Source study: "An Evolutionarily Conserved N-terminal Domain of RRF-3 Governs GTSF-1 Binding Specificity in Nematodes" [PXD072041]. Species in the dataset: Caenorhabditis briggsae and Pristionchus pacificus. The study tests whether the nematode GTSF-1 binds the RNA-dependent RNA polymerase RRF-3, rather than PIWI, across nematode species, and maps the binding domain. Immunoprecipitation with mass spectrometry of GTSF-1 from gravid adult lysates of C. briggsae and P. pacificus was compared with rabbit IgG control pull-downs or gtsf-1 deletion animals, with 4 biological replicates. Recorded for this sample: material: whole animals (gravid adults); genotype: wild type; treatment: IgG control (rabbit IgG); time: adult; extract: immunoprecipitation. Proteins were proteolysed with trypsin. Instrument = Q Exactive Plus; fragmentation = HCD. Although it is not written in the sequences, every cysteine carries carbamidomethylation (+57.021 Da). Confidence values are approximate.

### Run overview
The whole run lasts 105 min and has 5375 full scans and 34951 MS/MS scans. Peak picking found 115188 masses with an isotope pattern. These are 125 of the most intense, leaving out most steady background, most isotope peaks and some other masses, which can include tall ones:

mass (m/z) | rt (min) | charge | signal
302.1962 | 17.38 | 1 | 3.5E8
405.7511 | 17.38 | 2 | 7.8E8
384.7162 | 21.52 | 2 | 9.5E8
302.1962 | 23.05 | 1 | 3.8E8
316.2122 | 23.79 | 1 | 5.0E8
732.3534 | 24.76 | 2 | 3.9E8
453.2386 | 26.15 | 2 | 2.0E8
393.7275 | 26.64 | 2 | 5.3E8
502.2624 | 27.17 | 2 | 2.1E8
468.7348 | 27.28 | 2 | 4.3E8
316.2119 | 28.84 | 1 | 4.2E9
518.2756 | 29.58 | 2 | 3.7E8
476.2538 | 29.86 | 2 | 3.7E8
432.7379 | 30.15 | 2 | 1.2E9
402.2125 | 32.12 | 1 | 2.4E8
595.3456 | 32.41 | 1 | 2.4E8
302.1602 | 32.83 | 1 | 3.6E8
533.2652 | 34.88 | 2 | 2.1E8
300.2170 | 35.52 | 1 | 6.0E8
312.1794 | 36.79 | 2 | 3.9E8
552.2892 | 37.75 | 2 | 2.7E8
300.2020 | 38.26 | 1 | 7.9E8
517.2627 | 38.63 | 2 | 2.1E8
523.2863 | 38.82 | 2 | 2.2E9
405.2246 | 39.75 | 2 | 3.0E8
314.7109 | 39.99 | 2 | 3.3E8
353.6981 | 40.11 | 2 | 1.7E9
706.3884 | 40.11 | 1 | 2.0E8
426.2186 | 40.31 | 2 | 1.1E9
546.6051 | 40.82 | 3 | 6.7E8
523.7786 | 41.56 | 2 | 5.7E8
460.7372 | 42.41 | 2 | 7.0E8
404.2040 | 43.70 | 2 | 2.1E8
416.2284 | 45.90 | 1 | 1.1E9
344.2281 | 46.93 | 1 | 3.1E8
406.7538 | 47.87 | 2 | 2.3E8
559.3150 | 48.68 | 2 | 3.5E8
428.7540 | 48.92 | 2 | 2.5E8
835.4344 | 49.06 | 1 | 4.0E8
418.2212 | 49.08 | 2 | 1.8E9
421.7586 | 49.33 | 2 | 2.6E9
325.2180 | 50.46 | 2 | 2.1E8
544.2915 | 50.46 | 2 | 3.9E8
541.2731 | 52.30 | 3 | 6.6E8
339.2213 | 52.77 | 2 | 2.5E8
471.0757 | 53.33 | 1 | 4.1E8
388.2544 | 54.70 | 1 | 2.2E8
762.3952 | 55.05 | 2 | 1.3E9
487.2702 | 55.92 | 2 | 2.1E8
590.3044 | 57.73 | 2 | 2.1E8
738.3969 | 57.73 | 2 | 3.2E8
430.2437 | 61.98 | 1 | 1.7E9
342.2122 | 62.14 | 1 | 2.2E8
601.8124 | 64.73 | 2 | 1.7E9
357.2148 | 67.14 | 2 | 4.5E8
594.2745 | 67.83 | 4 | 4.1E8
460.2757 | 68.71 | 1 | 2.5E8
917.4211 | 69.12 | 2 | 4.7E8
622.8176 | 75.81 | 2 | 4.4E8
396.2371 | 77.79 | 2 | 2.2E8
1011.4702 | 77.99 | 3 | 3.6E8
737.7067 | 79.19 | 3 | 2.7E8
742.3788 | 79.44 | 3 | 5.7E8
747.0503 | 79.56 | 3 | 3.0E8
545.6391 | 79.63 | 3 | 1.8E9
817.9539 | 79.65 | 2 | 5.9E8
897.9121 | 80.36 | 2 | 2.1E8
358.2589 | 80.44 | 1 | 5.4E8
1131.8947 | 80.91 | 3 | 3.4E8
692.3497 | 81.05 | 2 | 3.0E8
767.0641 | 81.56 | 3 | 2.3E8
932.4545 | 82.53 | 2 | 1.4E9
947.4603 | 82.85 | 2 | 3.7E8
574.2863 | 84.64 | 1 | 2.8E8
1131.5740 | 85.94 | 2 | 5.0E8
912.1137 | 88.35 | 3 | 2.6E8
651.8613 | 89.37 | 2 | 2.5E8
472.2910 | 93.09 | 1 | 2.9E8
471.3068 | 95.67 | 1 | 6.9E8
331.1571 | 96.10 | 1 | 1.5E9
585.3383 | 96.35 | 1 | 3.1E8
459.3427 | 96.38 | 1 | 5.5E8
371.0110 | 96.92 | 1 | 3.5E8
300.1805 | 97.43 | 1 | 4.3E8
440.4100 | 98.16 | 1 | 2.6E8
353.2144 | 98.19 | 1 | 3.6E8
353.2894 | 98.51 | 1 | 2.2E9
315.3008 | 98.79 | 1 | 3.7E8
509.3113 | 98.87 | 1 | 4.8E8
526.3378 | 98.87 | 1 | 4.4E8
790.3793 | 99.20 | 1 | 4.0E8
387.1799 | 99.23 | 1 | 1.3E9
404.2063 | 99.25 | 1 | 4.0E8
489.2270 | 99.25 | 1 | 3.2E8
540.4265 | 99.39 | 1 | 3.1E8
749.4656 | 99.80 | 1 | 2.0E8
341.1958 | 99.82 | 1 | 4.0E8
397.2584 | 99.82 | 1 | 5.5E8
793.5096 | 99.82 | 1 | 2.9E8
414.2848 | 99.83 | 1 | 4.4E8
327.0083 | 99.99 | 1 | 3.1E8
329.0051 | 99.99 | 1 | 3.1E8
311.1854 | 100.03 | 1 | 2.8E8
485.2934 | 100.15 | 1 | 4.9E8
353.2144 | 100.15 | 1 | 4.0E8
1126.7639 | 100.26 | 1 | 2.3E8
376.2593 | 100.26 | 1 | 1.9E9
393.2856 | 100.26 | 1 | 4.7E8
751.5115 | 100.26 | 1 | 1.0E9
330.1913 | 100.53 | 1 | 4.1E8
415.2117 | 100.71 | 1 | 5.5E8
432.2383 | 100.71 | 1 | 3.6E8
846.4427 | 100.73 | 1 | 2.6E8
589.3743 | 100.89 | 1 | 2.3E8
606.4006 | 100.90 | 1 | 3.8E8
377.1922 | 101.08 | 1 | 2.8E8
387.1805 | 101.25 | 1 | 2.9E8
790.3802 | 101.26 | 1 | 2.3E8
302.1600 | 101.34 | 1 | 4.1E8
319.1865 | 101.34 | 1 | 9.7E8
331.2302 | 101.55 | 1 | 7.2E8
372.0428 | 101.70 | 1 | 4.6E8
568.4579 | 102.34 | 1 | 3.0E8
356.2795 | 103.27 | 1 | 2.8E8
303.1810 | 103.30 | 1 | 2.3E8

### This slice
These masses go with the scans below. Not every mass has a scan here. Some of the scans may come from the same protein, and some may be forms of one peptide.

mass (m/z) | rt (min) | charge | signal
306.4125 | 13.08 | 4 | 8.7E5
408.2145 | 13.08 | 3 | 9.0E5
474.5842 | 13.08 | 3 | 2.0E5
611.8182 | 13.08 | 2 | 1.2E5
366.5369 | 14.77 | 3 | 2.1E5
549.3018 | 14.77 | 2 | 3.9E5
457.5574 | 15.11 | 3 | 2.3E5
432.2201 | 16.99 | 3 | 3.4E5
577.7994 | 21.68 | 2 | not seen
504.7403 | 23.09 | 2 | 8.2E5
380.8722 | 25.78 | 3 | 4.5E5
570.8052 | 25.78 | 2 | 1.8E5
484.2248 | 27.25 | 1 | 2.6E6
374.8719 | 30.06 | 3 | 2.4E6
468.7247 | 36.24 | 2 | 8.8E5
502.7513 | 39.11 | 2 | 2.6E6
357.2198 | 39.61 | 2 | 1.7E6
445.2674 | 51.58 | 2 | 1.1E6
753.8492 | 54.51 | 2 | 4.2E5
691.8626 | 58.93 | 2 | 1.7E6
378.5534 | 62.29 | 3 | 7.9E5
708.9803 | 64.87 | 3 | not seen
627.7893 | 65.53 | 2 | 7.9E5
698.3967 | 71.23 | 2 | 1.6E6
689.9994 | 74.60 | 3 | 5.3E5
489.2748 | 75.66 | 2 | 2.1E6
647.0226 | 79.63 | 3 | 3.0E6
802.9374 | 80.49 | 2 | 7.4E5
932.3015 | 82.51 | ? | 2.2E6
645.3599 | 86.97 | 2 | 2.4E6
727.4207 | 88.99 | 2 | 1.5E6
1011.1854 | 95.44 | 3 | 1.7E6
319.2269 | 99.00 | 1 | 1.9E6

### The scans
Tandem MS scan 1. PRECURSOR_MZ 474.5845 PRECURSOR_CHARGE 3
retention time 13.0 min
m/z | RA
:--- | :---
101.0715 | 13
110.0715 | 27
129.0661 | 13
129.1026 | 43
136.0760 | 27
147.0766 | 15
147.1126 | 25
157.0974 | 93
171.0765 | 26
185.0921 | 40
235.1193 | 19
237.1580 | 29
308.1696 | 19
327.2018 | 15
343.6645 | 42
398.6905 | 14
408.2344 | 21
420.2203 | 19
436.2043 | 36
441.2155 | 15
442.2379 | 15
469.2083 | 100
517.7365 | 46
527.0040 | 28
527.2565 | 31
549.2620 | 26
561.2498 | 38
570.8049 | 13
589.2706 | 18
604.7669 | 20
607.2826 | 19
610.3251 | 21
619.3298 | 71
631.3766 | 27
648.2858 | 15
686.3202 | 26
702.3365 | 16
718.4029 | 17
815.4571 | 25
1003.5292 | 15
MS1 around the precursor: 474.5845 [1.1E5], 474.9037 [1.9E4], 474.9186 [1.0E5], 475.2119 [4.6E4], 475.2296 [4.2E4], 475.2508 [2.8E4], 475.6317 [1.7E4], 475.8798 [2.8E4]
Explained peaks: {"y1": 147.1126, "y4++": 237.1580, "y6": 631.3766, "y7": 718.4029, "y8": 815.4571, "y8++": 408.2344, "y11++": 570.8049, "y12++": 619.3298, "b2": 185.0921, "b6": 607.2826, "y1-H2O": 129.1026, "y12-H2O++": 610.3251, "b6-H2O": 589.2706, "b7-H2O": 686.3202, "b7-H2O++": 343.6645, "a2": 157.0974, "internal PH": 235.1193, "internal PTK": 327.2018, "H immonium": 110.0715}
Top hit: SPPHSTPSSAPTKK
Estimated confidence: almost certain, 99%
Source protein: MARVEL domain-containing protein (WBGene00103543, A0A454XNF9, Pristionchus pacificus)

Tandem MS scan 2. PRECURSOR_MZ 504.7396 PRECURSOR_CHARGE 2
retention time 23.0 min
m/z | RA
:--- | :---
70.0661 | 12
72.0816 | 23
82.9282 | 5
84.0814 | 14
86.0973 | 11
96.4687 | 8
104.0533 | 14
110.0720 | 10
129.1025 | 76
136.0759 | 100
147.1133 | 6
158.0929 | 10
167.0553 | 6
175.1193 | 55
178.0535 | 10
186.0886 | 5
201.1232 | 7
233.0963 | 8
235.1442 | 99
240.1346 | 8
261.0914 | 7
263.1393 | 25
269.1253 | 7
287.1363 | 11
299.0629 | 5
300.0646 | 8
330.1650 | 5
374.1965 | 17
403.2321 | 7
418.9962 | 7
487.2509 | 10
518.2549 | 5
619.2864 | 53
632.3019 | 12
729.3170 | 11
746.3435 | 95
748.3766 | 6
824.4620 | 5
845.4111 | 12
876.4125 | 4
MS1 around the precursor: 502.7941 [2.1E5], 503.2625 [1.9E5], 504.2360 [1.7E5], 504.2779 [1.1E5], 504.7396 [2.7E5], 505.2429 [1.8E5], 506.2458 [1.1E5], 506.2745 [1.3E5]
Explained peaks: {"y1": 175.1193, "y3": 403.2321, "y4": 518.2549, "y5": 632.3019, "y6": 746.3435, "y7": 845.4111, "b2": 263.1393, "y1-NH3": 158.0929, "y2-NH3": 287.1363, "y6-NH3": 729.3170, "a2": 235.1442, "V immonium": 72.0816, "Y immonium": 136.0759}
Top hit: YVNNDVER
Estimated confidence: almost certain, 99%
Source protein: Reticulocalbin-3 (WBGene00115296, A0A454XQE1, Pristionchus pacificus)

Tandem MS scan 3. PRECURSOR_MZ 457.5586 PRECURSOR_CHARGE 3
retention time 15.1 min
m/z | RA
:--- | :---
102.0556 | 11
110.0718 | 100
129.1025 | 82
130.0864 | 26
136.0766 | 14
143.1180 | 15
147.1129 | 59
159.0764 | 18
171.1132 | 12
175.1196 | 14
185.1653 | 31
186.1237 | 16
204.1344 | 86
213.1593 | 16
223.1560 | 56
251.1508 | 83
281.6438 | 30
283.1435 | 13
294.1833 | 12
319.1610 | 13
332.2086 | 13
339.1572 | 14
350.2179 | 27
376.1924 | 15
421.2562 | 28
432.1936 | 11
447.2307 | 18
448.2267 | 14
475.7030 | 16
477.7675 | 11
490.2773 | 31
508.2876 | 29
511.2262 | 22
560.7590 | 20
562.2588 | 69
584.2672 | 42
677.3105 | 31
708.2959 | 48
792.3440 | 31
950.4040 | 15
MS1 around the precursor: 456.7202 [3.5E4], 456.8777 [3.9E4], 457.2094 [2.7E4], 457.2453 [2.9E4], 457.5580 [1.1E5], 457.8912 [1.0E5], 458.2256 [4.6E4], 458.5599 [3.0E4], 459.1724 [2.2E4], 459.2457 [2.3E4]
Explained peaks: {"y1": 147.1129, "y2": 204.1344, "y3": 319.1610, "y5++": 281.6438, "y6": 677.3105, "y6++": 339.1572, "y7": 792.3440, "y8++": 432.1936, "y9": 950.4040, "y9++": 475.7030, "y10++": 511.2262, "y11++": 560.7590, "b2": 251.1508, "b3": 350.2179, "b4": 421.2562, "b5": 508.2876, "b11++": 584.2672, "y1-H2O": 129.1025, "y1-NH3": 130.0864, "y2-H2O": 186.1237, "b3-H2O": 332.2086, "b5-H2O": 490.2773, "a2": 223.1560, "internal VA-CO": 143.1180, "internal AS": 159.0764, "internal VA": 171.1132, "internal LV-CO": 185.1653, "internal LV": 213.1593, "H immonium": 110.0718}
Top hit: HLVASADDDKDGK
Estimated confidence: almost certain, 99%
Source protein: Reticulocalbin-3 (WBGene00115296, A0A454XQE1, Pristionchus pacificus)

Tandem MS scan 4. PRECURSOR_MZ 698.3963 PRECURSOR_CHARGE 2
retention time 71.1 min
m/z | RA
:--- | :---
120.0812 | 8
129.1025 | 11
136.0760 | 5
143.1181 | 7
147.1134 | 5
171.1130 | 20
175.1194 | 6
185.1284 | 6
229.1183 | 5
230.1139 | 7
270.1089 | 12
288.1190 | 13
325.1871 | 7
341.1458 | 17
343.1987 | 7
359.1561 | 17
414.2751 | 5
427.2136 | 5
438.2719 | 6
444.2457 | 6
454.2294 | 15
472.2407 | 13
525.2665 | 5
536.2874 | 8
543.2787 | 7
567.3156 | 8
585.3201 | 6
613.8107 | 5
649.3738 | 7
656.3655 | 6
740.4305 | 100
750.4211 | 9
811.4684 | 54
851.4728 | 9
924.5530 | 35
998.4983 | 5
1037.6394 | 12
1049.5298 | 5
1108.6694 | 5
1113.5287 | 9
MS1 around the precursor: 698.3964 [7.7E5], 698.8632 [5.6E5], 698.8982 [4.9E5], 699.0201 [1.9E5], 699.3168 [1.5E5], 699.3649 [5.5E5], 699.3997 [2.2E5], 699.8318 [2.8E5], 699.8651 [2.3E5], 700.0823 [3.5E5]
Explained peaks: {"y1": 147.1134, "y7": 740.4305, "y8": 811.4684, "y9": 924.5530, "y10": 1037.6394, "y11": 1108.6694, "b3": 288.1190, "b4": 359.1561, "b5": 472.2407, "b6": 585.3201, "b7": 656.3655, "y1-H2O": 129.1025, "b3-H2O": 270.1089, "b4-H2O": 341.1458, "b5-H2O": 454.2294, "b6-H2O": 567.3156, "a5": 444.2457, "internal AL": 185.1284, "internal SAA": 230.1139, "internal SAAL": 343.1987}
Top hit: ESAALLAPPQSALK
Estimated confidence: highly likely, 90%
Source protein: Mct-6 (WBGene00089838, A0A2A6BFM4, Pristionchus pacificus)
Probable co-eluting peptide: VALDM[+15.9949]TTLTIM[+15.9949]R/2 at m/z 698.86, with b2 171.1130, y1 175.1194, y4 536.2874, y5 649.3738, y6 750.4211, y8 998.4983, y9 1113.5287

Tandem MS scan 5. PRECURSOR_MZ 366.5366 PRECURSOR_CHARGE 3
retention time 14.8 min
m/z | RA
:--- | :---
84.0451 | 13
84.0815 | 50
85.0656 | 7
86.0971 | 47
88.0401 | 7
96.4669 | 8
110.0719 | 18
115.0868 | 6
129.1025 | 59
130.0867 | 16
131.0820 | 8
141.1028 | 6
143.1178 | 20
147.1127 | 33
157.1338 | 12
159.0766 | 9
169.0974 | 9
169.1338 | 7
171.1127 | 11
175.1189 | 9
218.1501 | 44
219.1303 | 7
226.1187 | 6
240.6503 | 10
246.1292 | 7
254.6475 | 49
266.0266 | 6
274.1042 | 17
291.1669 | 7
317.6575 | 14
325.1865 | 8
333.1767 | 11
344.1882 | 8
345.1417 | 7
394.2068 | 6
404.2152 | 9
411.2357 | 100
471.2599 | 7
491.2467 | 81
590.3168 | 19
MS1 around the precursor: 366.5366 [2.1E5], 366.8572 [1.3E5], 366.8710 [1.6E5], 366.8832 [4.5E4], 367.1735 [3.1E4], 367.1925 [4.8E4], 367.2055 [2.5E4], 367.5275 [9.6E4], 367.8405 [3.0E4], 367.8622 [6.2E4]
Explained peaks: {"y1": 147.1127, "y2": 218.1501, "y3": 333.1767, "y4": 404.2152, "y5": 491.2467, "y5++": 246.1292, "y6": 590.3168, "y7++": 344.1882, "b4": 411.2357, "b5++": 254.6475, "y1-H2O": 129.1025, "y1-NH3": 130.0867, "b2-NH3": 226.1187, "b4-NH3": 394.2068, "internal SA-CO": 131.0820, "internal PA-CO": 141.1028, "internal SA": 159.0766, "internal PA": 169.0974, "internal SAD": 274.1042, "internal SADA": 345.1417, "K-NH3 immonium": 84.0815, "D immonium": 88.0401}
Top hit: NKPAPVSADAK
Estimated confidence: almost certain, 99%
Source protein: Mct-6 (WBGene00089838, A0A2A6BFM4, Pristionchus pacificus)

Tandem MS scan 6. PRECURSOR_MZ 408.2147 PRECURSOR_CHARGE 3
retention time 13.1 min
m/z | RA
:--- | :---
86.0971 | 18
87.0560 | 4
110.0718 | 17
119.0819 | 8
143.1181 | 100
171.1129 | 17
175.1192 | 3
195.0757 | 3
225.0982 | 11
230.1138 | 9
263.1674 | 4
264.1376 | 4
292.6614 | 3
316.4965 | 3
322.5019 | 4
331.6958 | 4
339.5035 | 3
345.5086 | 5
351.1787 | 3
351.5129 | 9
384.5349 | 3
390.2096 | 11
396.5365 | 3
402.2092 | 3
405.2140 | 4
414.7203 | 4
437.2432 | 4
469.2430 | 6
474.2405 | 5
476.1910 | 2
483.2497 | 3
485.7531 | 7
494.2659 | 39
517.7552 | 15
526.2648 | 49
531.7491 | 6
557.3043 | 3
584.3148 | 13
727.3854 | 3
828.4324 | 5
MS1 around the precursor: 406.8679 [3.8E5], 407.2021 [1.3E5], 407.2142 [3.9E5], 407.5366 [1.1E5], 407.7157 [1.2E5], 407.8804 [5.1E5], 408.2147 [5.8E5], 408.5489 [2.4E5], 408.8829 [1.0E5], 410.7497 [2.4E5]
Explained peaks: {"y1": 175.1192, "y4": 390.2096, "y5++": 264.1376, "y7": 727.3854, "y8": 828.4324, "y8++": 414.7203, "y9++": 483.2497, "y9+++": 322.5019, "y10+++": 351.5129, "y11+++": 384.5349, "b2": 171.1129, "y9-H2O++": 474.2405, "y10-H2O++": 517.7552, "a2": 143.1181, "precursor-H2O+++": 402.2092, "internal SH": 225.0982, "L/I immonium": 86.0971, "H immonium": 110.0718}
Top hit: AVSHTSLHSAGR
Estimated confidence: almost certain, 99%
Source protein: Mct-6 (WBGene00089838, A0A2A6BFM4, Pristionchus pacificus)

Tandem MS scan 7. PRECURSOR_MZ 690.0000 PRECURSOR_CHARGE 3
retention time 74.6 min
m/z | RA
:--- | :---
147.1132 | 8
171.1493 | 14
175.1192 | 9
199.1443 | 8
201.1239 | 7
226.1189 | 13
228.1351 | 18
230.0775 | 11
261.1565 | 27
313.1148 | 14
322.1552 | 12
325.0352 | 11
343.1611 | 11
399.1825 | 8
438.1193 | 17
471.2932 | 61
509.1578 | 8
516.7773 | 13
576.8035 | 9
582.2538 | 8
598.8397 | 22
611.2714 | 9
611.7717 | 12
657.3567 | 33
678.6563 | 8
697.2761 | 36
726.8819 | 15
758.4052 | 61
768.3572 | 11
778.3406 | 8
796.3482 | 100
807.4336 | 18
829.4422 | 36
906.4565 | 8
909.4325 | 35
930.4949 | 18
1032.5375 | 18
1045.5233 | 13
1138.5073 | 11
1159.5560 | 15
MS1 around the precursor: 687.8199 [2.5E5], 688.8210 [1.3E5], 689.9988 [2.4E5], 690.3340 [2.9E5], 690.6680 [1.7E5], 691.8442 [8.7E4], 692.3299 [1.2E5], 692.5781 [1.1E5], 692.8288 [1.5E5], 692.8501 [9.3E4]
Explained peaks: {"y1": 147.1132, "y2": 261.1565, "y4": 471.2932, "y6": 657.3567, "y7": 758.4052, "y8": 829.4422, "y9": 930.4949, "y10": 1045.5233, "y11": 1159.5560, "b5": 582.2538, "b6": 697.2761, "b7": 796.3482, "b8": 909.4325, "b10": 1138.5073, "b7-H2O": 778.3406, "b11-H2O++": 611.2714, "b11-NH3++": 611.7717, "a7": 768.3572, "internal LN": 228.1351, "internal ND": 230.0775, "internal LND": 343.1611}
Top hit: HSEIDDVLNDTATGEPINK
Estimated confidence: almost certain, 99%
Source protein: V-type proton ATPase subunit a (WBGene00104585, A0A2A6BAT2, Pristionchus pacificus)

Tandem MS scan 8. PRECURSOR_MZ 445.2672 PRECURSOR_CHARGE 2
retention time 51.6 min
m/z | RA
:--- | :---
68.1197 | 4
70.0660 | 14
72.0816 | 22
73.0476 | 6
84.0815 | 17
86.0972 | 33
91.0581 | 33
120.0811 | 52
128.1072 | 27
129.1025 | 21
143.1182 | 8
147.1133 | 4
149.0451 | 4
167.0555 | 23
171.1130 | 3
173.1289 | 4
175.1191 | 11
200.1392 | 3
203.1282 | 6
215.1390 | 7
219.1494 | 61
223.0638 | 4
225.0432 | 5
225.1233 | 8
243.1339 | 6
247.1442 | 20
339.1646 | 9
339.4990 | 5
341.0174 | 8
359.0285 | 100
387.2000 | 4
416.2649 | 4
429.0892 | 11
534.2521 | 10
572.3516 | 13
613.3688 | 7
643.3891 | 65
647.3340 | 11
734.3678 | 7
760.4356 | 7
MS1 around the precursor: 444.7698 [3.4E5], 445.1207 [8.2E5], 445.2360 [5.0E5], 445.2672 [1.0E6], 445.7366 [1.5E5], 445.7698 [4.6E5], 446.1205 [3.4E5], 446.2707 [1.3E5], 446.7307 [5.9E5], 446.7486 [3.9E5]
Explained peaks: {"y1": 175.1191, "y3": 416.2649, "y5": 572.3516, "y6": 643.3891, "b2": 247.1442, "a2": 219.1494, "internal VA-CO": 143.1182, "internal VA": 171.1130, "V immonium": 72.0816, "L/I immonium": 86.0972, "F immonium": 120.0811}
Top hit: FVAGVIQR
Estimated confidence: highly likely, 95%
Source protein: V-type proton ATPase subunit a (WBGene00104585, A0A2A6BAT2, Pristionchus pacificus)

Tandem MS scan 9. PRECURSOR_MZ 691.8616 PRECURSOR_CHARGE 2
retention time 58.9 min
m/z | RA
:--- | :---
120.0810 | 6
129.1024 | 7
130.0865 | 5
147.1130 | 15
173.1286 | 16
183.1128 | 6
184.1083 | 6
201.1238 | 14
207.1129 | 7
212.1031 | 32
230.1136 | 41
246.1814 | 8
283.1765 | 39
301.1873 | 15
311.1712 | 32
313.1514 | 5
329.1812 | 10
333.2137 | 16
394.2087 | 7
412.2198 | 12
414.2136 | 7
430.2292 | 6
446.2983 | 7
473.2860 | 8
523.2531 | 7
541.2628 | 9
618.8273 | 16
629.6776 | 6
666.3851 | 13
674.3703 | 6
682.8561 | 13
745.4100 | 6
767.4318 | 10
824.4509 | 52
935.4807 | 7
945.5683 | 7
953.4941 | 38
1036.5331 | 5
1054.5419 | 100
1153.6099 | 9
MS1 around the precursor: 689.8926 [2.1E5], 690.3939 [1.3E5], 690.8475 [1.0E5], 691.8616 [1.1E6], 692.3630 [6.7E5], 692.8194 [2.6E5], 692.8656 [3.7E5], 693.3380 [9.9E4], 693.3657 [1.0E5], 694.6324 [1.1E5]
Explained peaks: {"y1": 147.1130, "y2": 246.1814, "y3": 333.2137, "y4": 446.2983, "y6": 666.3851, "y7": 767.4318, "y8": 824.4509, "y9": 953.4941, "y10": 1054.5419, "y11": 1153.6099, "b3": 230.1136, "b4": 329.1812, "b5": 430.2292, "y1-H2O": 129.1024, "y1-NH3": 130.0865, "y9-H2O": 935.4807, "y10-H2O": 1036.5331, "y12-H2O++": 618.8273, "b3-H2O": 212.1031, "b4-H2O": 311.1712, "b5-H2O": 412.2198, "b6-H2O": 541.2628, "a4": 301.1873, "precursor-H2O++": 682.8561, "internal TV-CO": 173.1286, "internal TV-H2O": 183.1128, "internal TV": 201.1238}
Top hit: AGTVTEGTGYLSVK
Estimated confidence: almost certain, 99%
Source protein: Mct-6 (WBGene00089838, A0A2A6BFM4, Pristionchus pacificus)

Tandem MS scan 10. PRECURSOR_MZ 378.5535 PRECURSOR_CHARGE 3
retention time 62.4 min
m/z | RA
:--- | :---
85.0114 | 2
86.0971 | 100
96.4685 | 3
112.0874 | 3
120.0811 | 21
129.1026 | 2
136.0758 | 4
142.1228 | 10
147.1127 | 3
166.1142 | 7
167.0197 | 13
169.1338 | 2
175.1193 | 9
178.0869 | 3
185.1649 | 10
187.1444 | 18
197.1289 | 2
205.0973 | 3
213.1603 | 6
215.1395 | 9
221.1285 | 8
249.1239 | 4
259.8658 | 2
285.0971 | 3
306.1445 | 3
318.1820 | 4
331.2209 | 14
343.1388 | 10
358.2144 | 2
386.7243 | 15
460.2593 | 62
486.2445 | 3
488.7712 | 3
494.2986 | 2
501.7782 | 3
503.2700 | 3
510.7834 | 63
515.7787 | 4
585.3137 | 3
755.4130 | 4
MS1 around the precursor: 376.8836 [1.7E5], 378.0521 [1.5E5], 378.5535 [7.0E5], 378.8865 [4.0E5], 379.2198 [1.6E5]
Explained peaks: {"y1": 175.1193, "y2": 331.2209, "y2++": 166.1142, "y4": 503.2700, "y6++": 358.2144, "y7++": 386.7243, "y8++": 460.2593, "y9++": 510.7834, "b2": 215.1395, "y4-NH3": 486.2445, "y5-NH3": 585.3137, "y7-NH3": 755.4130, "y9-H2O++": 501.7782, "b2-H2O": 197.1289, "a2": 187.1444, "internal LV-CO": 185.1649, "internal FG": 205.0973, "internal LV": 213.1603, "internal TF-CO": 221.1285, "internal TF": 249.1239, "internal TFG": 306.1445, "internal FGL": 318.1820, "L/I immonium": 86.0971, "R-NH3 immonium": 112.0874, "F immonium": 120.0811}
Top hit: ITFGLVGDRR
Estimated confidence: almost certain, 99%
Source protein: Mct-6 (WBGene00089838, A0A2A6BFM4, Pristionchus pacificus)

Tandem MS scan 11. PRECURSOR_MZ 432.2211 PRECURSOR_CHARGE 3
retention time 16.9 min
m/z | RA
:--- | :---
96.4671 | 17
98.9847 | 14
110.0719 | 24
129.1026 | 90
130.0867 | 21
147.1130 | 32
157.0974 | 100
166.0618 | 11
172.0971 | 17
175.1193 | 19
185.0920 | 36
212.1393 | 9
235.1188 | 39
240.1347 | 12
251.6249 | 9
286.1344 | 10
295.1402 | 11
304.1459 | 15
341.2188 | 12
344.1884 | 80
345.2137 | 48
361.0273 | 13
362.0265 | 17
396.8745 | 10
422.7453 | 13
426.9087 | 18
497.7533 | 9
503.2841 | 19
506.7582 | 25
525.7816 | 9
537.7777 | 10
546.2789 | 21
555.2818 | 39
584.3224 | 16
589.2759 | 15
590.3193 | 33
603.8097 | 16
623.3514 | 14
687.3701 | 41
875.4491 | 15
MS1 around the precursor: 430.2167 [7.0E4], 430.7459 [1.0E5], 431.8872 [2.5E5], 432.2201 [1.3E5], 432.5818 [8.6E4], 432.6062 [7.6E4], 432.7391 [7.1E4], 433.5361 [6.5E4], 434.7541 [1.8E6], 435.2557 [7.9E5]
Explained peaks: {"y1": 147.1130, "y3": 345.2137, "y5": 503.2841, "y6": 590.3193, "y7": 687.3701, "y7++": 344.1884, "y9": 875.4491, "y10++": 506.7582, "y11++": 555.2818, "y12++": 603.8097, "b2": 185.0920, "b6++": 304.1459, "y1-H2O": 129.1026, "y1-NH3": 130.0867, "y10-H2O++": 497.7533, "y11-H2O++": 546.2789, "b6-H2O": 589.2759, "b6-H2O++": 295.1402, "a2": 157.0974, "internal PH": 235.1188, "H immonium": 110.0719}
Top hit: SPPHSTPSSAPTK with an M+1 precursor
Estimated confidence: almost certain, 99%
Source protein: MARVEL domain-containing protein (WBGene00103543, A0A454XNF9, Pristionchus pacificus)

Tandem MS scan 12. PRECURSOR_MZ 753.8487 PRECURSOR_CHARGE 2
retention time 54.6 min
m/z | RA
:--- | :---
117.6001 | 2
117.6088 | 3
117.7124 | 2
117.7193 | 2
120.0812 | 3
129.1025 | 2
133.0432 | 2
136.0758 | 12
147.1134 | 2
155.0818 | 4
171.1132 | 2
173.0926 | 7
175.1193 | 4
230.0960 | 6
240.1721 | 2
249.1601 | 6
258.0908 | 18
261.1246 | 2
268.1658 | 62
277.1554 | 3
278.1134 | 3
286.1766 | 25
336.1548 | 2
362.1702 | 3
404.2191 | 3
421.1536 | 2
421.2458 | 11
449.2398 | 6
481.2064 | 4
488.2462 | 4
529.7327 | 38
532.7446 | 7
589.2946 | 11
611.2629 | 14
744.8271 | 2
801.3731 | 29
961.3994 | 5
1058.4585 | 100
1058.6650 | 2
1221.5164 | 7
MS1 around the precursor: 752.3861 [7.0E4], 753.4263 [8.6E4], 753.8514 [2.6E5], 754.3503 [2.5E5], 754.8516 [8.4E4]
Explained peaks: {"y1": 175.1193, "y4": 488.2462, "y5": 589.2946, "y7": 801.3731, "y8": 961.3994, "y8++": 481.2064, "y9": 1058.4585, "y9++": 529.7327, "y10": 1221.5164, "y10++": 611.2629, "b2": 173.0926, "b3": 286.1766, "b4": 449.2398, "b2-H2O": 155.0818, "b3-H2O": 268.1658, "a4": 421.2458, "internal PC-CO": 230.0960, "internal LY-CO": 249.1601, "internal PC": 258.0908, "internal YP": 261.1246, "internal LY": 277.1554, "internal YPC": 421.1536, "C(cam) immonium": 133.0432, "Y immonium": 136.0758}
Top hit: ATLYPCPDTPSER
Estimated confidence: almost certain, 99%
Source protein: V-type proton ATPase subunit a (WBGene00104585, A0A2A6BAT2, Pristionchus pacificus)

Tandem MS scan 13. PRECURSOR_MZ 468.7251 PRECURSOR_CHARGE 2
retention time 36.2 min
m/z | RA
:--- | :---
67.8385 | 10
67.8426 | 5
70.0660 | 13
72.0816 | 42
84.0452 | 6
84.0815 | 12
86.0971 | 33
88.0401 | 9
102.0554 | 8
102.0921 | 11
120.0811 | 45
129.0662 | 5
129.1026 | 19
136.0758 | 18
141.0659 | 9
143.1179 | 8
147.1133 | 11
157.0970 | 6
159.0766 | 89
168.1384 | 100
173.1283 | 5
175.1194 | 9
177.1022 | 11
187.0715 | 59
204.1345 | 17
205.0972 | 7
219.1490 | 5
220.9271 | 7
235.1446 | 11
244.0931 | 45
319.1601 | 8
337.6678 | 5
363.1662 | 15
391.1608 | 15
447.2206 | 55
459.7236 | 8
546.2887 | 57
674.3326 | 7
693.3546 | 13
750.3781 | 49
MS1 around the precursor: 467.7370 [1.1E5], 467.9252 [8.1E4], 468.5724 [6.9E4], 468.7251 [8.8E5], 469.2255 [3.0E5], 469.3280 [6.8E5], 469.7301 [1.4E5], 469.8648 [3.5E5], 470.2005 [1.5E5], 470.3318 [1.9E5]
Explained peaks: {"y1": 147.1133, "y2": 204.1345, "y3": 319.1601, "y5": 447.2206, "y6": 546.2887, "y7": 693.3546, "y8": 750.3781, "b2": 187.0715, "b3": 244.0931, "b4": 391.1608, "y1-H2O": 129.1026, "a1": 88.0401, "a2": 159.0766, "a4": 363.1662, "precursor-H2O++": 459.7236, "internal AG": 129.0662, "internal VG": 157.0970, "internal GF-CO": 177.1022, "internal GF": 205.0972, "V immonium": 72.0816, "K-NH3 immonium": 84.0815, "F immonium": 120.0811}
Top hit: DAGFVGADGK
Estimated confidence: almost certain, 99%
Source protein: V-type proton ATPase subunit a (WBGene00104585, A0A2A6BAT2, Pristionchus pacificus)

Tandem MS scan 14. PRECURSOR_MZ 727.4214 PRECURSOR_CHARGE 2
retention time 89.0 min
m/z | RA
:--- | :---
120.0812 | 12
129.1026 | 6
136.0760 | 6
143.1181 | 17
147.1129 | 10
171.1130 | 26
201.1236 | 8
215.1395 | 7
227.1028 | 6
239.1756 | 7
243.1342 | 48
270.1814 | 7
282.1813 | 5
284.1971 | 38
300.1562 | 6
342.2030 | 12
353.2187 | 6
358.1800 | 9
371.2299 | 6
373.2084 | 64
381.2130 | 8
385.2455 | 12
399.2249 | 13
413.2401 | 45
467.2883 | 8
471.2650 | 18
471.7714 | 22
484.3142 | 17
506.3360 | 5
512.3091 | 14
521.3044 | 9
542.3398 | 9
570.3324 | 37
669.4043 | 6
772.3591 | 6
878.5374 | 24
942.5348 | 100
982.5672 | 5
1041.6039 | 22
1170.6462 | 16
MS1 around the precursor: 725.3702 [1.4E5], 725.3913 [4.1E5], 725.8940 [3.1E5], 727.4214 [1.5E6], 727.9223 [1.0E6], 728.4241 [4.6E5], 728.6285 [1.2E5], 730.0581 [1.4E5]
Explained peaks: {"y1": 147.1129, "y3": 373.2084, "y8": 942.5348, "y8++": 471.7714, "y9": 1041.6039, "y9++": 521.3044, "y10": 1170.6462, "b2": 171.1130, "b3": 284.1971, "b4": 413.2401, "b5": 512.3091, "b9": 982.5672, "y1-H2O": 129.1026, "y8-CH4SO": 878.5374, "a2": 143.1181, "a4": 385.2455, "a5": 484.3142, "internal LE-CO": 215.1395, "internal PE": 227.1028, "internal LE": 243.1342, "internal LEV": 342.2030, "internal PLM[+15.9949]": 358.1800, "internal PLM[+15.9949]L": 471.2650, "internal PLM[+15.9949]LV": 570.3324}
Top hit: GLLEVPLM[+15.9949]LVPEK
Estimated confidence: almost certain, 99%
Source protein: V-type proton ATPase subunit a (WBGene00104585, A0A2A6BAT2, Pristionchus pacificus)

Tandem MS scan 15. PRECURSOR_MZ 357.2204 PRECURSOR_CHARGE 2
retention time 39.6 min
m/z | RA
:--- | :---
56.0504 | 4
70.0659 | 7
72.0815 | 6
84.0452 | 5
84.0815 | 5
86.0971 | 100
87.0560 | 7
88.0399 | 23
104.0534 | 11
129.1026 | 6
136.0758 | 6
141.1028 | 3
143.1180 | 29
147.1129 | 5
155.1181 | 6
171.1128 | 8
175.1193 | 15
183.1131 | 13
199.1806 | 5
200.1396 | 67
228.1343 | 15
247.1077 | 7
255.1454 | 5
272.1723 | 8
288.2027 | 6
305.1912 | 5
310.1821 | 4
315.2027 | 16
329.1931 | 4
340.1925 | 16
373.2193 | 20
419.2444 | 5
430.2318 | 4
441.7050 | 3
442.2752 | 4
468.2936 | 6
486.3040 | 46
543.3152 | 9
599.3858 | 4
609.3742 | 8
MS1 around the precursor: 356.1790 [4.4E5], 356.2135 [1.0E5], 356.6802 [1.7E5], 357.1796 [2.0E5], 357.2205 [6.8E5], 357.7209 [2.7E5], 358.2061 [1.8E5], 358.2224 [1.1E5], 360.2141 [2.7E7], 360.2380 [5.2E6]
Explained peaks: no ion series assigned
Top hit: no peptide assigned

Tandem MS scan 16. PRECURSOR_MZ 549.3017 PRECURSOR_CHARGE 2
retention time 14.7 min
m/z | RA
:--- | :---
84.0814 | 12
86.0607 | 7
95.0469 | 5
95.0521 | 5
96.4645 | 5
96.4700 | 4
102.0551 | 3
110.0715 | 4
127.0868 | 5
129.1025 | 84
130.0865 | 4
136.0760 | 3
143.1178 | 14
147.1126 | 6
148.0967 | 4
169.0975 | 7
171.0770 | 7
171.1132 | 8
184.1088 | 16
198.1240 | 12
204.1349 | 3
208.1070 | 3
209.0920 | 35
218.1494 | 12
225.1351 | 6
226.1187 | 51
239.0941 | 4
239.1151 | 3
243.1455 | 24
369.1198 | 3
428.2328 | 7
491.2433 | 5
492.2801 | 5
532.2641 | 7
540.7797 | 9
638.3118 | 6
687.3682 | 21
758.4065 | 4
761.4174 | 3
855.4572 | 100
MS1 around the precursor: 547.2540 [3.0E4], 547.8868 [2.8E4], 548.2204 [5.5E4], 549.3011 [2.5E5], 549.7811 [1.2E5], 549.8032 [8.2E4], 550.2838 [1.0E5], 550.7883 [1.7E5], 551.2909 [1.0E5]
Same neutral mass as scan 5, at another charge and at about the same time. Shared peaks include that scan's y1, y2 and y5.
Explained peaks: {"y1": 147.1126, "y2": 218.1494, "y5": 491.2433, "y7": 687.3682, "y8": 758.4065, "y9": 855.4572, "y9++": 428.2328, "y10++": 492.2801, "b2": 243.1455, "y1-H2O": 129.1025, "y1-NH3": 130.0865, "b2-H2O": 225.1351, "b2-NH3": 226.1187, "internal PA": 169.0975, "K-NH3 immonium": 84.0814}
Top hit: NKPAPVSADAK
Estimated confidence: almost certain, 99%
Source protein: Mct-6 (WBGene00089838, A0A2A6BFM4, Pristionchus pacificus)

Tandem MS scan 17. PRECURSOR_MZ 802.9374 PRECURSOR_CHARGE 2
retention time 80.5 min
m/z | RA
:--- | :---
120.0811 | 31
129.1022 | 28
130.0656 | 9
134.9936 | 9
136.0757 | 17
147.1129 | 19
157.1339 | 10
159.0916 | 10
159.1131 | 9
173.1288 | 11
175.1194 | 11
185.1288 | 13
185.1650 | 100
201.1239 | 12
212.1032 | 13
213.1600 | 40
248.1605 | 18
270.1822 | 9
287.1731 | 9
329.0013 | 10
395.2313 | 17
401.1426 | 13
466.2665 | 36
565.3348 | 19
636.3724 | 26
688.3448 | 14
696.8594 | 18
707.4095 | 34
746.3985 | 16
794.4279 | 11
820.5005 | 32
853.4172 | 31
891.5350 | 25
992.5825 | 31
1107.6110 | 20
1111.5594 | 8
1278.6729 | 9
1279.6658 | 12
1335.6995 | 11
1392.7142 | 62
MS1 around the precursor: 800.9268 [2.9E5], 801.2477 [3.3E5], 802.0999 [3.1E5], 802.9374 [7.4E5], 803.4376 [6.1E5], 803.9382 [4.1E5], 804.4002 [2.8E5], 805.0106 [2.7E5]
Explained peaks: {"y1": 147.1129, "y2": 248.1605, "y3": 395.2313, "y4": 466.2665, "y5": 565.3348, "y6": 636.3724, "y7": 707.4095, "y8": 820.5005, "y9": 891.5350, "y10": 992.5825, "y11": 1107.6110, "y13": 1278.6729, "y14": 1335.6995, "y15": 1392.7142, "y15++": 696.8594, "y16++": 746.3985, "b2": 213.1600, "b3": 270.1822, "y1-H2O": 129.1022, "y15-NH3++": 688.3448, "a2": 185.1650, "precursor-NH3++": 794.4279, "internal AL-CO": 157.1339, "internal AL": 185.1288, "F immonium": 120.0811, "y13 M+1": 1279.6658}
Top hit: LVGGGNDTALAAVAFTK
Estimated confidence: almost certain, 99%
Source protein: Gtbp-1 (WBGene00277031, A0A8R1YYR3, Pristionchus pacificus)

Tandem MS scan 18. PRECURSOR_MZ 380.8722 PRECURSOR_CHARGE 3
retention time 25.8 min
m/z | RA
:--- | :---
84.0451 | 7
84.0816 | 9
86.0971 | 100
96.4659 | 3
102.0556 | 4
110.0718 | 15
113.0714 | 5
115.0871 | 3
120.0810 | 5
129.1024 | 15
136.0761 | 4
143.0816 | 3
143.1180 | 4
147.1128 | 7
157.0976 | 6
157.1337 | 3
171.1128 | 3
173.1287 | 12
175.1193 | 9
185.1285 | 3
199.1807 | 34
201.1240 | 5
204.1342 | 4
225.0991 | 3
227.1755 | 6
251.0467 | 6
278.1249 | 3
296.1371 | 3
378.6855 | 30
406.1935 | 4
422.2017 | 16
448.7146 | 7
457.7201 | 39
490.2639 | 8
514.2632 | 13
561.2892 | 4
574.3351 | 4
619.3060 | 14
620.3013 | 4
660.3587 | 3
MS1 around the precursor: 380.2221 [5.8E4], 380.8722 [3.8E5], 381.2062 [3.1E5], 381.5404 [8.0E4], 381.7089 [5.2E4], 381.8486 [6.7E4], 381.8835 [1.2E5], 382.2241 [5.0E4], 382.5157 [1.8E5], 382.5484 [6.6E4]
Explained peaks: {"y1": 175.1193, "y4": 490.2639, "y5": 619.3060, "y6++": 378.6855, "y7++": 422.2017, "y8++": 457.7201, "y9++": 514.2632, "b2": 227.1755, "y8-H2O++": 448.7146, "a2": 199.1807, "internal IA-CO": 157.1337, "internal IA": 185.1285, "internal SH": 225.0991, "internal ASH-H2O": 278.1249, "internal ASH": 296.1371, "E-H2O immonium": 84.0451, "L/I immonium": 86.0971, "E immonium": 102.0556, "H immonium": 110.0718}
Top hit: LIASHEEVSR
Estimated confidence: almost certain, 99%
Source protein: Immunoglobulin (WBGene00099939, A0A2A6C9H7, Pristionchus pacificus)

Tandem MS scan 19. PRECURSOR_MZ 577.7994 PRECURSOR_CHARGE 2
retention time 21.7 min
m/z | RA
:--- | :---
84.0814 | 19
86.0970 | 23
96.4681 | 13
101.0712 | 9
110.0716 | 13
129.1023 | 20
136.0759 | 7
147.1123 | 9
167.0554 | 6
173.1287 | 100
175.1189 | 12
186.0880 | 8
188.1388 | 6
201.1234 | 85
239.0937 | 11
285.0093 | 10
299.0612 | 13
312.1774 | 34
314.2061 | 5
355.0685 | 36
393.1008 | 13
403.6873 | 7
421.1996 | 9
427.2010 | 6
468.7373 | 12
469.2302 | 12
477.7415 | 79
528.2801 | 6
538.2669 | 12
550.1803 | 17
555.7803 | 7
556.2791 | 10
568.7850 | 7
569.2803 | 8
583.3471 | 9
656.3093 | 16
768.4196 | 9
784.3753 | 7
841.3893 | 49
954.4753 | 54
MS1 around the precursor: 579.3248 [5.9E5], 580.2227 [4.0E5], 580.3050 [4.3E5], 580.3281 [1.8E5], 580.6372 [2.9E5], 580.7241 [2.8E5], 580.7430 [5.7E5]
Explained peaks: {"y1": 175.1189, "y2": 312.1774, "y3": 427.2010, "y5": 656.3093, "y6": 784.3753, "y7": 841.3893, "y7++": 421.1996, "y8": 954.4753, "y8++": 477.7415, "b2": 201.1234, "b3": 314.2061, "y8-H2O++": 468.7373, "y8-NH3++": 469.2302, "a2": 173.1287, "precursor-NH3++": 569.2803, "internal GQ": 186.0880, "L/I immonium": 86.0970, "Q immonium": 101.0712, "H immonium": 110.0716}
Top hit: TVLGQTQDHR
Estimated confidence: almost certain, 99%
Source protein: V-type proton ATPase subunit a (WBGene00104585, A0A2A6BAT2, Pristionchus pacificus)

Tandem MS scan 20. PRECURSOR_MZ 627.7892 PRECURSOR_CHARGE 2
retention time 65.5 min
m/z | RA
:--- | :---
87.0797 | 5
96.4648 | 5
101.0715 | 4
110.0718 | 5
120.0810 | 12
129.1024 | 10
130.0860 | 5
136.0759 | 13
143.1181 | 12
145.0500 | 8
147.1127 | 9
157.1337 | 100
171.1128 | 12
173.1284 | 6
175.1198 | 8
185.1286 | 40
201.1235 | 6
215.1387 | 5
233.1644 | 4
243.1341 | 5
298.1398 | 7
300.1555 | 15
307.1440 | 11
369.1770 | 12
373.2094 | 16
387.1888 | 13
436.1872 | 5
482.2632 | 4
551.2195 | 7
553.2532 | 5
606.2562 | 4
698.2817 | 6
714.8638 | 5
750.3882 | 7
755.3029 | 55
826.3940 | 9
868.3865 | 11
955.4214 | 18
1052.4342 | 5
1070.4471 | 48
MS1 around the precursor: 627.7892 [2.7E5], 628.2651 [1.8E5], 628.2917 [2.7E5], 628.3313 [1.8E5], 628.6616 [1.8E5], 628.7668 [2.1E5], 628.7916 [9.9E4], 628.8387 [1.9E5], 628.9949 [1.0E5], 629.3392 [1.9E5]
Explained peaks: {"y1": 147.1127, "y2": 307.1440, "y3": 436.1872, "y5": 698.2817, "y6": 755.3029, "y7": 868.3865, "y8": 955.4214, "y9": 1070.4471, "b2": 185.1286, "b3": 300.1555, "b4": 387.1888, "y1-H2O": 129.1024, "y1-NH3": 130.0860, "y9-H2O": 1052.4342, "b4-H2O": 369.1770, "b5-H2O": 482.2632, "a2": 157.1337, "internal LG-CO": 143.1181, "internal LG": 171.1128, "internal SL-CO": 173.1284, "internal SL": 201.1235, "F immonium": 120.0810}
Top hit: AIDSLGFDECK
Estimated confidence: almost certain, 99%
Source protein: Gtbp-1 (WBGene00277031, A0A8R1YYR3, Pristionchus pacificus)

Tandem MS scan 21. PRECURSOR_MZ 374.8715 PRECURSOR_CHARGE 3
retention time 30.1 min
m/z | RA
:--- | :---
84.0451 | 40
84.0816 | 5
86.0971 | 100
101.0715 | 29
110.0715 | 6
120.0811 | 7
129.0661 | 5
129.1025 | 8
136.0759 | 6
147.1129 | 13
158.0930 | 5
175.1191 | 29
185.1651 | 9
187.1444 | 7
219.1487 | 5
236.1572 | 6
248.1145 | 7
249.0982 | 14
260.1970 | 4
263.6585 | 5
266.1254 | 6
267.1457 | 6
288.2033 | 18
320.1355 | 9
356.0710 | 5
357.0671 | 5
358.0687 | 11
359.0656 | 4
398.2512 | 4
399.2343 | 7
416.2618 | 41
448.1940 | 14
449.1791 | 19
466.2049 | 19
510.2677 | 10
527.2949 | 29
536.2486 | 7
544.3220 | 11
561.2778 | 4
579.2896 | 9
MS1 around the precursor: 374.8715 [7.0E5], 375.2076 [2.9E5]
Explained peaks: {"y1": 175.1191, "y2": 288.2033, "y3": 416.2618, "y4": 544.3220, "b2": 266.1254, "b4": 466.2049, "b5": 579.2896, "y1-NH3": 158.0930, "y3-H2O": 398.2512, "y3-NH3": 399.2343, "y4-NH3": 527.2949, "b2-H2O": 248.1145, "b2-NH3": 249.0982, "b3-NH3": 320.1355, "b4-H2O": 448.1940, "b4-NH3": 449.1791, "b5-H2O": 561.2778, "a1": 101.0715, "E-H2O immonium": 84.0451, "L/I immonium": 86.0971, "H immonium": 110.0715}
Top hit: QHAELQQLR
Estimated confidence: almost certain, 99%
Source protein: GB1/RHD3-type G domain-containing protein (L3Y34_005571, A0AAE9AET0, Caenorhabditis briggsae)

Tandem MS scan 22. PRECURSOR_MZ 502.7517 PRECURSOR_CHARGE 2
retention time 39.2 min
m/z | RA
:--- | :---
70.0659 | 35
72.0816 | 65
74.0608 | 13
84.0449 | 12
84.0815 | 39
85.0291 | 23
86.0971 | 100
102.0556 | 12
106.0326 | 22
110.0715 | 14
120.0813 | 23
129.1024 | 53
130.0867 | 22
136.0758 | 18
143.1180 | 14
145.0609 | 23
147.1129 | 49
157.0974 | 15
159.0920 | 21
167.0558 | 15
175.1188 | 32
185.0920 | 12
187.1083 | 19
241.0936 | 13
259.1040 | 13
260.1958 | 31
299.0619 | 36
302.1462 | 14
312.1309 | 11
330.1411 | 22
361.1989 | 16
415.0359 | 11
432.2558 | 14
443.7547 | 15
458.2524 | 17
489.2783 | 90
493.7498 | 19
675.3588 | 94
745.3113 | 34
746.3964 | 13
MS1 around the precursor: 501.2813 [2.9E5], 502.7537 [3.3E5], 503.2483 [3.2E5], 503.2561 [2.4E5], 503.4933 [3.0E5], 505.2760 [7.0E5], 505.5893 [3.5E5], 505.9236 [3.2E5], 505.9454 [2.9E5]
Explained peaks: {"y1": 175.1188, "y4": 432.2558, "y5": 489.2783, "y6": 675.3588, "y7": 746.3964, "b2": 145.0609, "b4": 259.1040, "b5": 330.1411, "b4-H2O": 241.0936, "b5-H2O": 312.1309, "a5": 302.1462, "V immonium": 72.0816, "W immonium": 159.0920}
Top hit: SGGGAWGSAVR
Estimated confidence: almost certain, 99%
Source protein: Mct-6 (WBGene00089838, A0A2A6BFM4, Pristionchus pacificus)

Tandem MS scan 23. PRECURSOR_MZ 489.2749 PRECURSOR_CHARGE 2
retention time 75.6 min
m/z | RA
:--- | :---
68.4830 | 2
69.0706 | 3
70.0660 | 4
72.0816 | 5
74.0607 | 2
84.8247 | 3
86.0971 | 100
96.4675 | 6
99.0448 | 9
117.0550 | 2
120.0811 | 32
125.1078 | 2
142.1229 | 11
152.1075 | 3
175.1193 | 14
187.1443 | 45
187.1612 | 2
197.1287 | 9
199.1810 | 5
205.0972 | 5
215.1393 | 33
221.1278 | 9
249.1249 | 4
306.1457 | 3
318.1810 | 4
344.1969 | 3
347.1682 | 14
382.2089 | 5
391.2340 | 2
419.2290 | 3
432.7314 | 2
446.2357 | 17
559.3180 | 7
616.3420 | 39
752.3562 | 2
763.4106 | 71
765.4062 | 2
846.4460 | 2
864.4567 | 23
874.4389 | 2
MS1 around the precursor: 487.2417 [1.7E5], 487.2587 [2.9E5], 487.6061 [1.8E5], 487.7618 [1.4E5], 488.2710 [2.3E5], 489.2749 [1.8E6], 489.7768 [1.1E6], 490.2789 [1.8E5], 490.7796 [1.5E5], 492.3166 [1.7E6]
Against scan 10, this peptide measures about 156.10 Da lighter. Recurring here: that scan's b2 and y1. Shifted by that mass, divided by the ion's charge: that scan's y4 to 347.1682 (y3 here), y8++ to 382.2089 (y7++ here), y9++ to 432.7314 (y8++ here).
Explained peaks: {"y1": 175.1193, "y3": 347.1682, "y4": 446.2357, "y5": 559.3180, "y6": 616.3420, "y7": 763.4106, "y7++": 382.2089, "y8": 864.4567, "y8++": 432.7314, "b2": 215.1393, "b4": 419.2290, "y8-H2O": 846.4460, "b2-H2O": 197.1287, "b3-H2O": 344.1969, "a2": 187.1443, "a4": 391.2340, "internal FG": 205.0972, "internal TF-CO": 221.1278, "internal TF": 249.1249, "internal TFG": 306.1457, "internal FGL": 318.1810, "V immonium": 72.0816, "T immonium": 74.0607, "L/I immonium": 86.0971, "F immonium": 120.0811}
Top hit: ITFGLVGDR
Estimated confidence: almost certain, 99%
Source protein: Mct-6 (WBGene00089838, A0A2A6BFM4, Pristionchus pacificus)

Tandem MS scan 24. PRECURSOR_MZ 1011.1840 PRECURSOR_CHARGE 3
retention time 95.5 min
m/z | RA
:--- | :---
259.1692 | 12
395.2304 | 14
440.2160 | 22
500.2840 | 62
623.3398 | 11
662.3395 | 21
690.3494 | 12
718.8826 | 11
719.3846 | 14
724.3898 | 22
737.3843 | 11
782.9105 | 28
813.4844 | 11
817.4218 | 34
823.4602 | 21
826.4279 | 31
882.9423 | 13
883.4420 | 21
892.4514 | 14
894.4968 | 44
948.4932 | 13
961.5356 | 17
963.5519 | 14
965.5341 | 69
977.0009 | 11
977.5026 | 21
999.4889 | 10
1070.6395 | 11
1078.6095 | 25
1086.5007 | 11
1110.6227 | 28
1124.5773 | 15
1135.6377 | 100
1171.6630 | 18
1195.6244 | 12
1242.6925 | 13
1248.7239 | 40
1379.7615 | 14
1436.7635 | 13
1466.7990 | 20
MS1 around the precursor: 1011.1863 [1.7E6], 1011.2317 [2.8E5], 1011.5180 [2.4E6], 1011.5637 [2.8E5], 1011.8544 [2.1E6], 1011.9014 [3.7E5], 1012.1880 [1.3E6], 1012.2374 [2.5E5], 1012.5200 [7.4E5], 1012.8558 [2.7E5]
Explained peaks: no ion series assigned
Top hit: no confident match

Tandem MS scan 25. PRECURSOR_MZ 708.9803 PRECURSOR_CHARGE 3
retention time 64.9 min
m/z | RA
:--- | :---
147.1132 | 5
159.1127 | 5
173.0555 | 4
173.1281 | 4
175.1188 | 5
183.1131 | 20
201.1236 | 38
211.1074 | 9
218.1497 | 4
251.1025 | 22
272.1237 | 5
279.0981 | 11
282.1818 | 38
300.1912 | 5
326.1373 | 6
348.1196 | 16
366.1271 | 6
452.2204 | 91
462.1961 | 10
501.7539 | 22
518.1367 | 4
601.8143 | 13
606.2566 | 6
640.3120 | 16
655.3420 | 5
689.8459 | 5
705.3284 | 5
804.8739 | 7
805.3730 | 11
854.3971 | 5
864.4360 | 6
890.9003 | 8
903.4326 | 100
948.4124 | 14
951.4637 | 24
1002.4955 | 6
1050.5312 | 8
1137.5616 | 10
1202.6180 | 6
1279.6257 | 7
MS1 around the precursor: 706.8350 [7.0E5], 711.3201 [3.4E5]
Explained peaks: {"y1": 147.1132, "y2": 218.1497, "y11": 1279.6257, "y11++": 640.3120, "y12++": 689.8459, "y14++": 804.8739, "y16++": 890.9003, "y17++": 948.4124, "b2-H2O": 211.1074, "b3-H2O": 326.1373, "a2": 201.1236, "internal VDG": 272.1237, "y14++ M+1": 805.3730}
Top hit: EVDGDDDVFEDDNKLAEAK with an M+1 precursor
Estimated confidence: highly likely, 90%
Source protein: Mct-6 (WBGene00089838, A0A2A6BFM4, Pristionchus pacificus)

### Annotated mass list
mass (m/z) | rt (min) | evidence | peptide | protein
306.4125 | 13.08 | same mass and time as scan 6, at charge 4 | AVSHTSLHSAGR | Mct-6 (A0A2A6BFM4)
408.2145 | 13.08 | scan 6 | AVSHTSLHSAGR | Mct-6 (A0A2A6BFM4)
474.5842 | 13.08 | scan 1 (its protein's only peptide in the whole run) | SPPHSTPSSAPTKK | MARVEL domain-containing protein (A0A454XNF9) (rests on one peptide)
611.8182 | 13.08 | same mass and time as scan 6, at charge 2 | AVSHTSLHSAGR | Mct-6 (A0A2A6BFM4)
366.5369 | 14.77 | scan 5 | NKPAPVSADAK | Mct-6 (A0A2A6BFM4)
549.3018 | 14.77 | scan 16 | NKPAPVSADAK | Mct-6 (A0A2A6BFM4)
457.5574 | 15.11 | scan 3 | HLVASADDDKDGK | Reticulocalbin-3 (A0A454XQE1)
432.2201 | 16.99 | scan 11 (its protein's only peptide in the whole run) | SPPHSTPSSAPTK with an M+1 precursor | MARVEL domain-containing protein (A0A454XNF9) (rests on one peptide)
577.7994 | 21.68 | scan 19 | TVLGQTQDHR | V-type proton ATPase subunit a (A0A2A6BAT2)
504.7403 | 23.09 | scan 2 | YVNNDVER | Reticulocalbin-3 (A0A454XQE1)
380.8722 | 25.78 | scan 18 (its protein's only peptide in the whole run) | LIASHEEVSR | Immunoglobulin (A0A2A6C9H7) (rests on one peptide)
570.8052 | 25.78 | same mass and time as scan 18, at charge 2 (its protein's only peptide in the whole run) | LIASHEEVSR | Immunoglobulin (A0A2A6C9H7) (rests on one peptide)
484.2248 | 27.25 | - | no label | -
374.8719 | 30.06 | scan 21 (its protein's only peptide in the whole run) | QHAELQQLR | GB1/RHD3-type G domain-containing protein (A0AAE9AET0) (rests on one peptide)
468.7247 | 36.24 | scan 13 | DAGFVGADGK | V-type proton ATPase subunit a (A0A2A6BAT2)
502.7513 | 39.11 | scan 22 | SGGGAWGSAVR | Mct-6 (A0A2A6BFM4)
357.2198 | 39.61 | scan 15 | no label | -
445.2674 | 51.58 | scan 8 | FVAGVIQR | V-type proton ATPase subunit a (A0A2A6BAT2)
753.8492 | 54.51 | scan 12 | ATLYPCPDTPSER | V-type proton ATPase subunit a (A0A2A6BAT2)
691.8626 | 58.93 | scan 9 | AGTVTEGTGYLSVK | Mct-6 (A0A2A6BFM4)
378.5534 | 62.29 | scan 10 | ITFGLVGDRR | Mct-6 (A0A2A6BFM4)
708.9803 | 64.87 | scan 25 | EVDGDDDVFEDDNKLAEAK with an M+1 precursor | Mct-6 (A0A2A6BFM4)
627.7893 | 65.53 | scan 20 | AIDSLGFDECK | Gtbp-1 (A0A8R1YYR3)
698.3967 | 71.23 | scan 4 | ESAALLAPPQSALK | Mct-6 (A0A2A6BFM4)
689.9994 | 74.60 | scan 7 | HSEIDDVLNDTATGEPINK | V-type proton ATPase subunit a (A0A2A6BAT2)
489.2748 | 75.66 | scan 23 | ITFGLVGDR | Mct-6 (A0A2A6BFM4)
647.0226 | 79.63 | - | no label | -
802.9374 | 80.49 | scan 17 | LVGGGNDTALAAVAFTK | Gtbp-1 (A0A8R1YYR3)
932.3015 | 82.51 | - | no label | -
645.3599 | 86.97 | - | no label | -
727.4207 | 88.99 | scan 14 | GLLEVPLM[+15.9949]LVPEK | V-type proton ATPase subunit a (A0A2A6BAT2)
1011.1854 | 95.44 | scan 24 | no label | -
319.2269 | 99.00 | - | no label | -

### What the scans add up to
- Scans 1 and 11: 2 peptides of MARVEL domain-containing protein (WBGene00103543, A0A454XNF9, Pristionchus pacificus). These scans cover residues 21-34 of its 209 residues.
- Scans 2 and 3: 2 peptides of Reticulocalbin-3 (WBGene00115296, A0A454XQE1, Pristionchus pacificus). These scans cover residues 95-102 and 260-272 of its 305 residues.
- Scans 4, 5, 6, 9, 10, 16, 22, 23 and 25: 8 peptides of Mct-6 (WBGene00089838, A0A2A6BFM4, Pristionchus pacificus). These scans cover residues 221-246, 270-283, 350-379, 443-452 and 586-596 of its 602 residues.
- Scans 7, 8, 12, 13, 14 and 19: 6 peptides of V-type proton ATPase subunit a (WBGene00104585, A0A2A6BAT2, Pristionchus pacificus). These scans cover residues 251-258, 280-298, 323-335, 351-360, 581-593 and 719-728 of its 998 residues.
- Scans 17 and 20: 2 peptides of Gtbp-1 (WBGene00277031, A0A8R1YYR3, Pristionchus pacificus). These scans cover residues 94-104 and 275-291 of its 488 residues.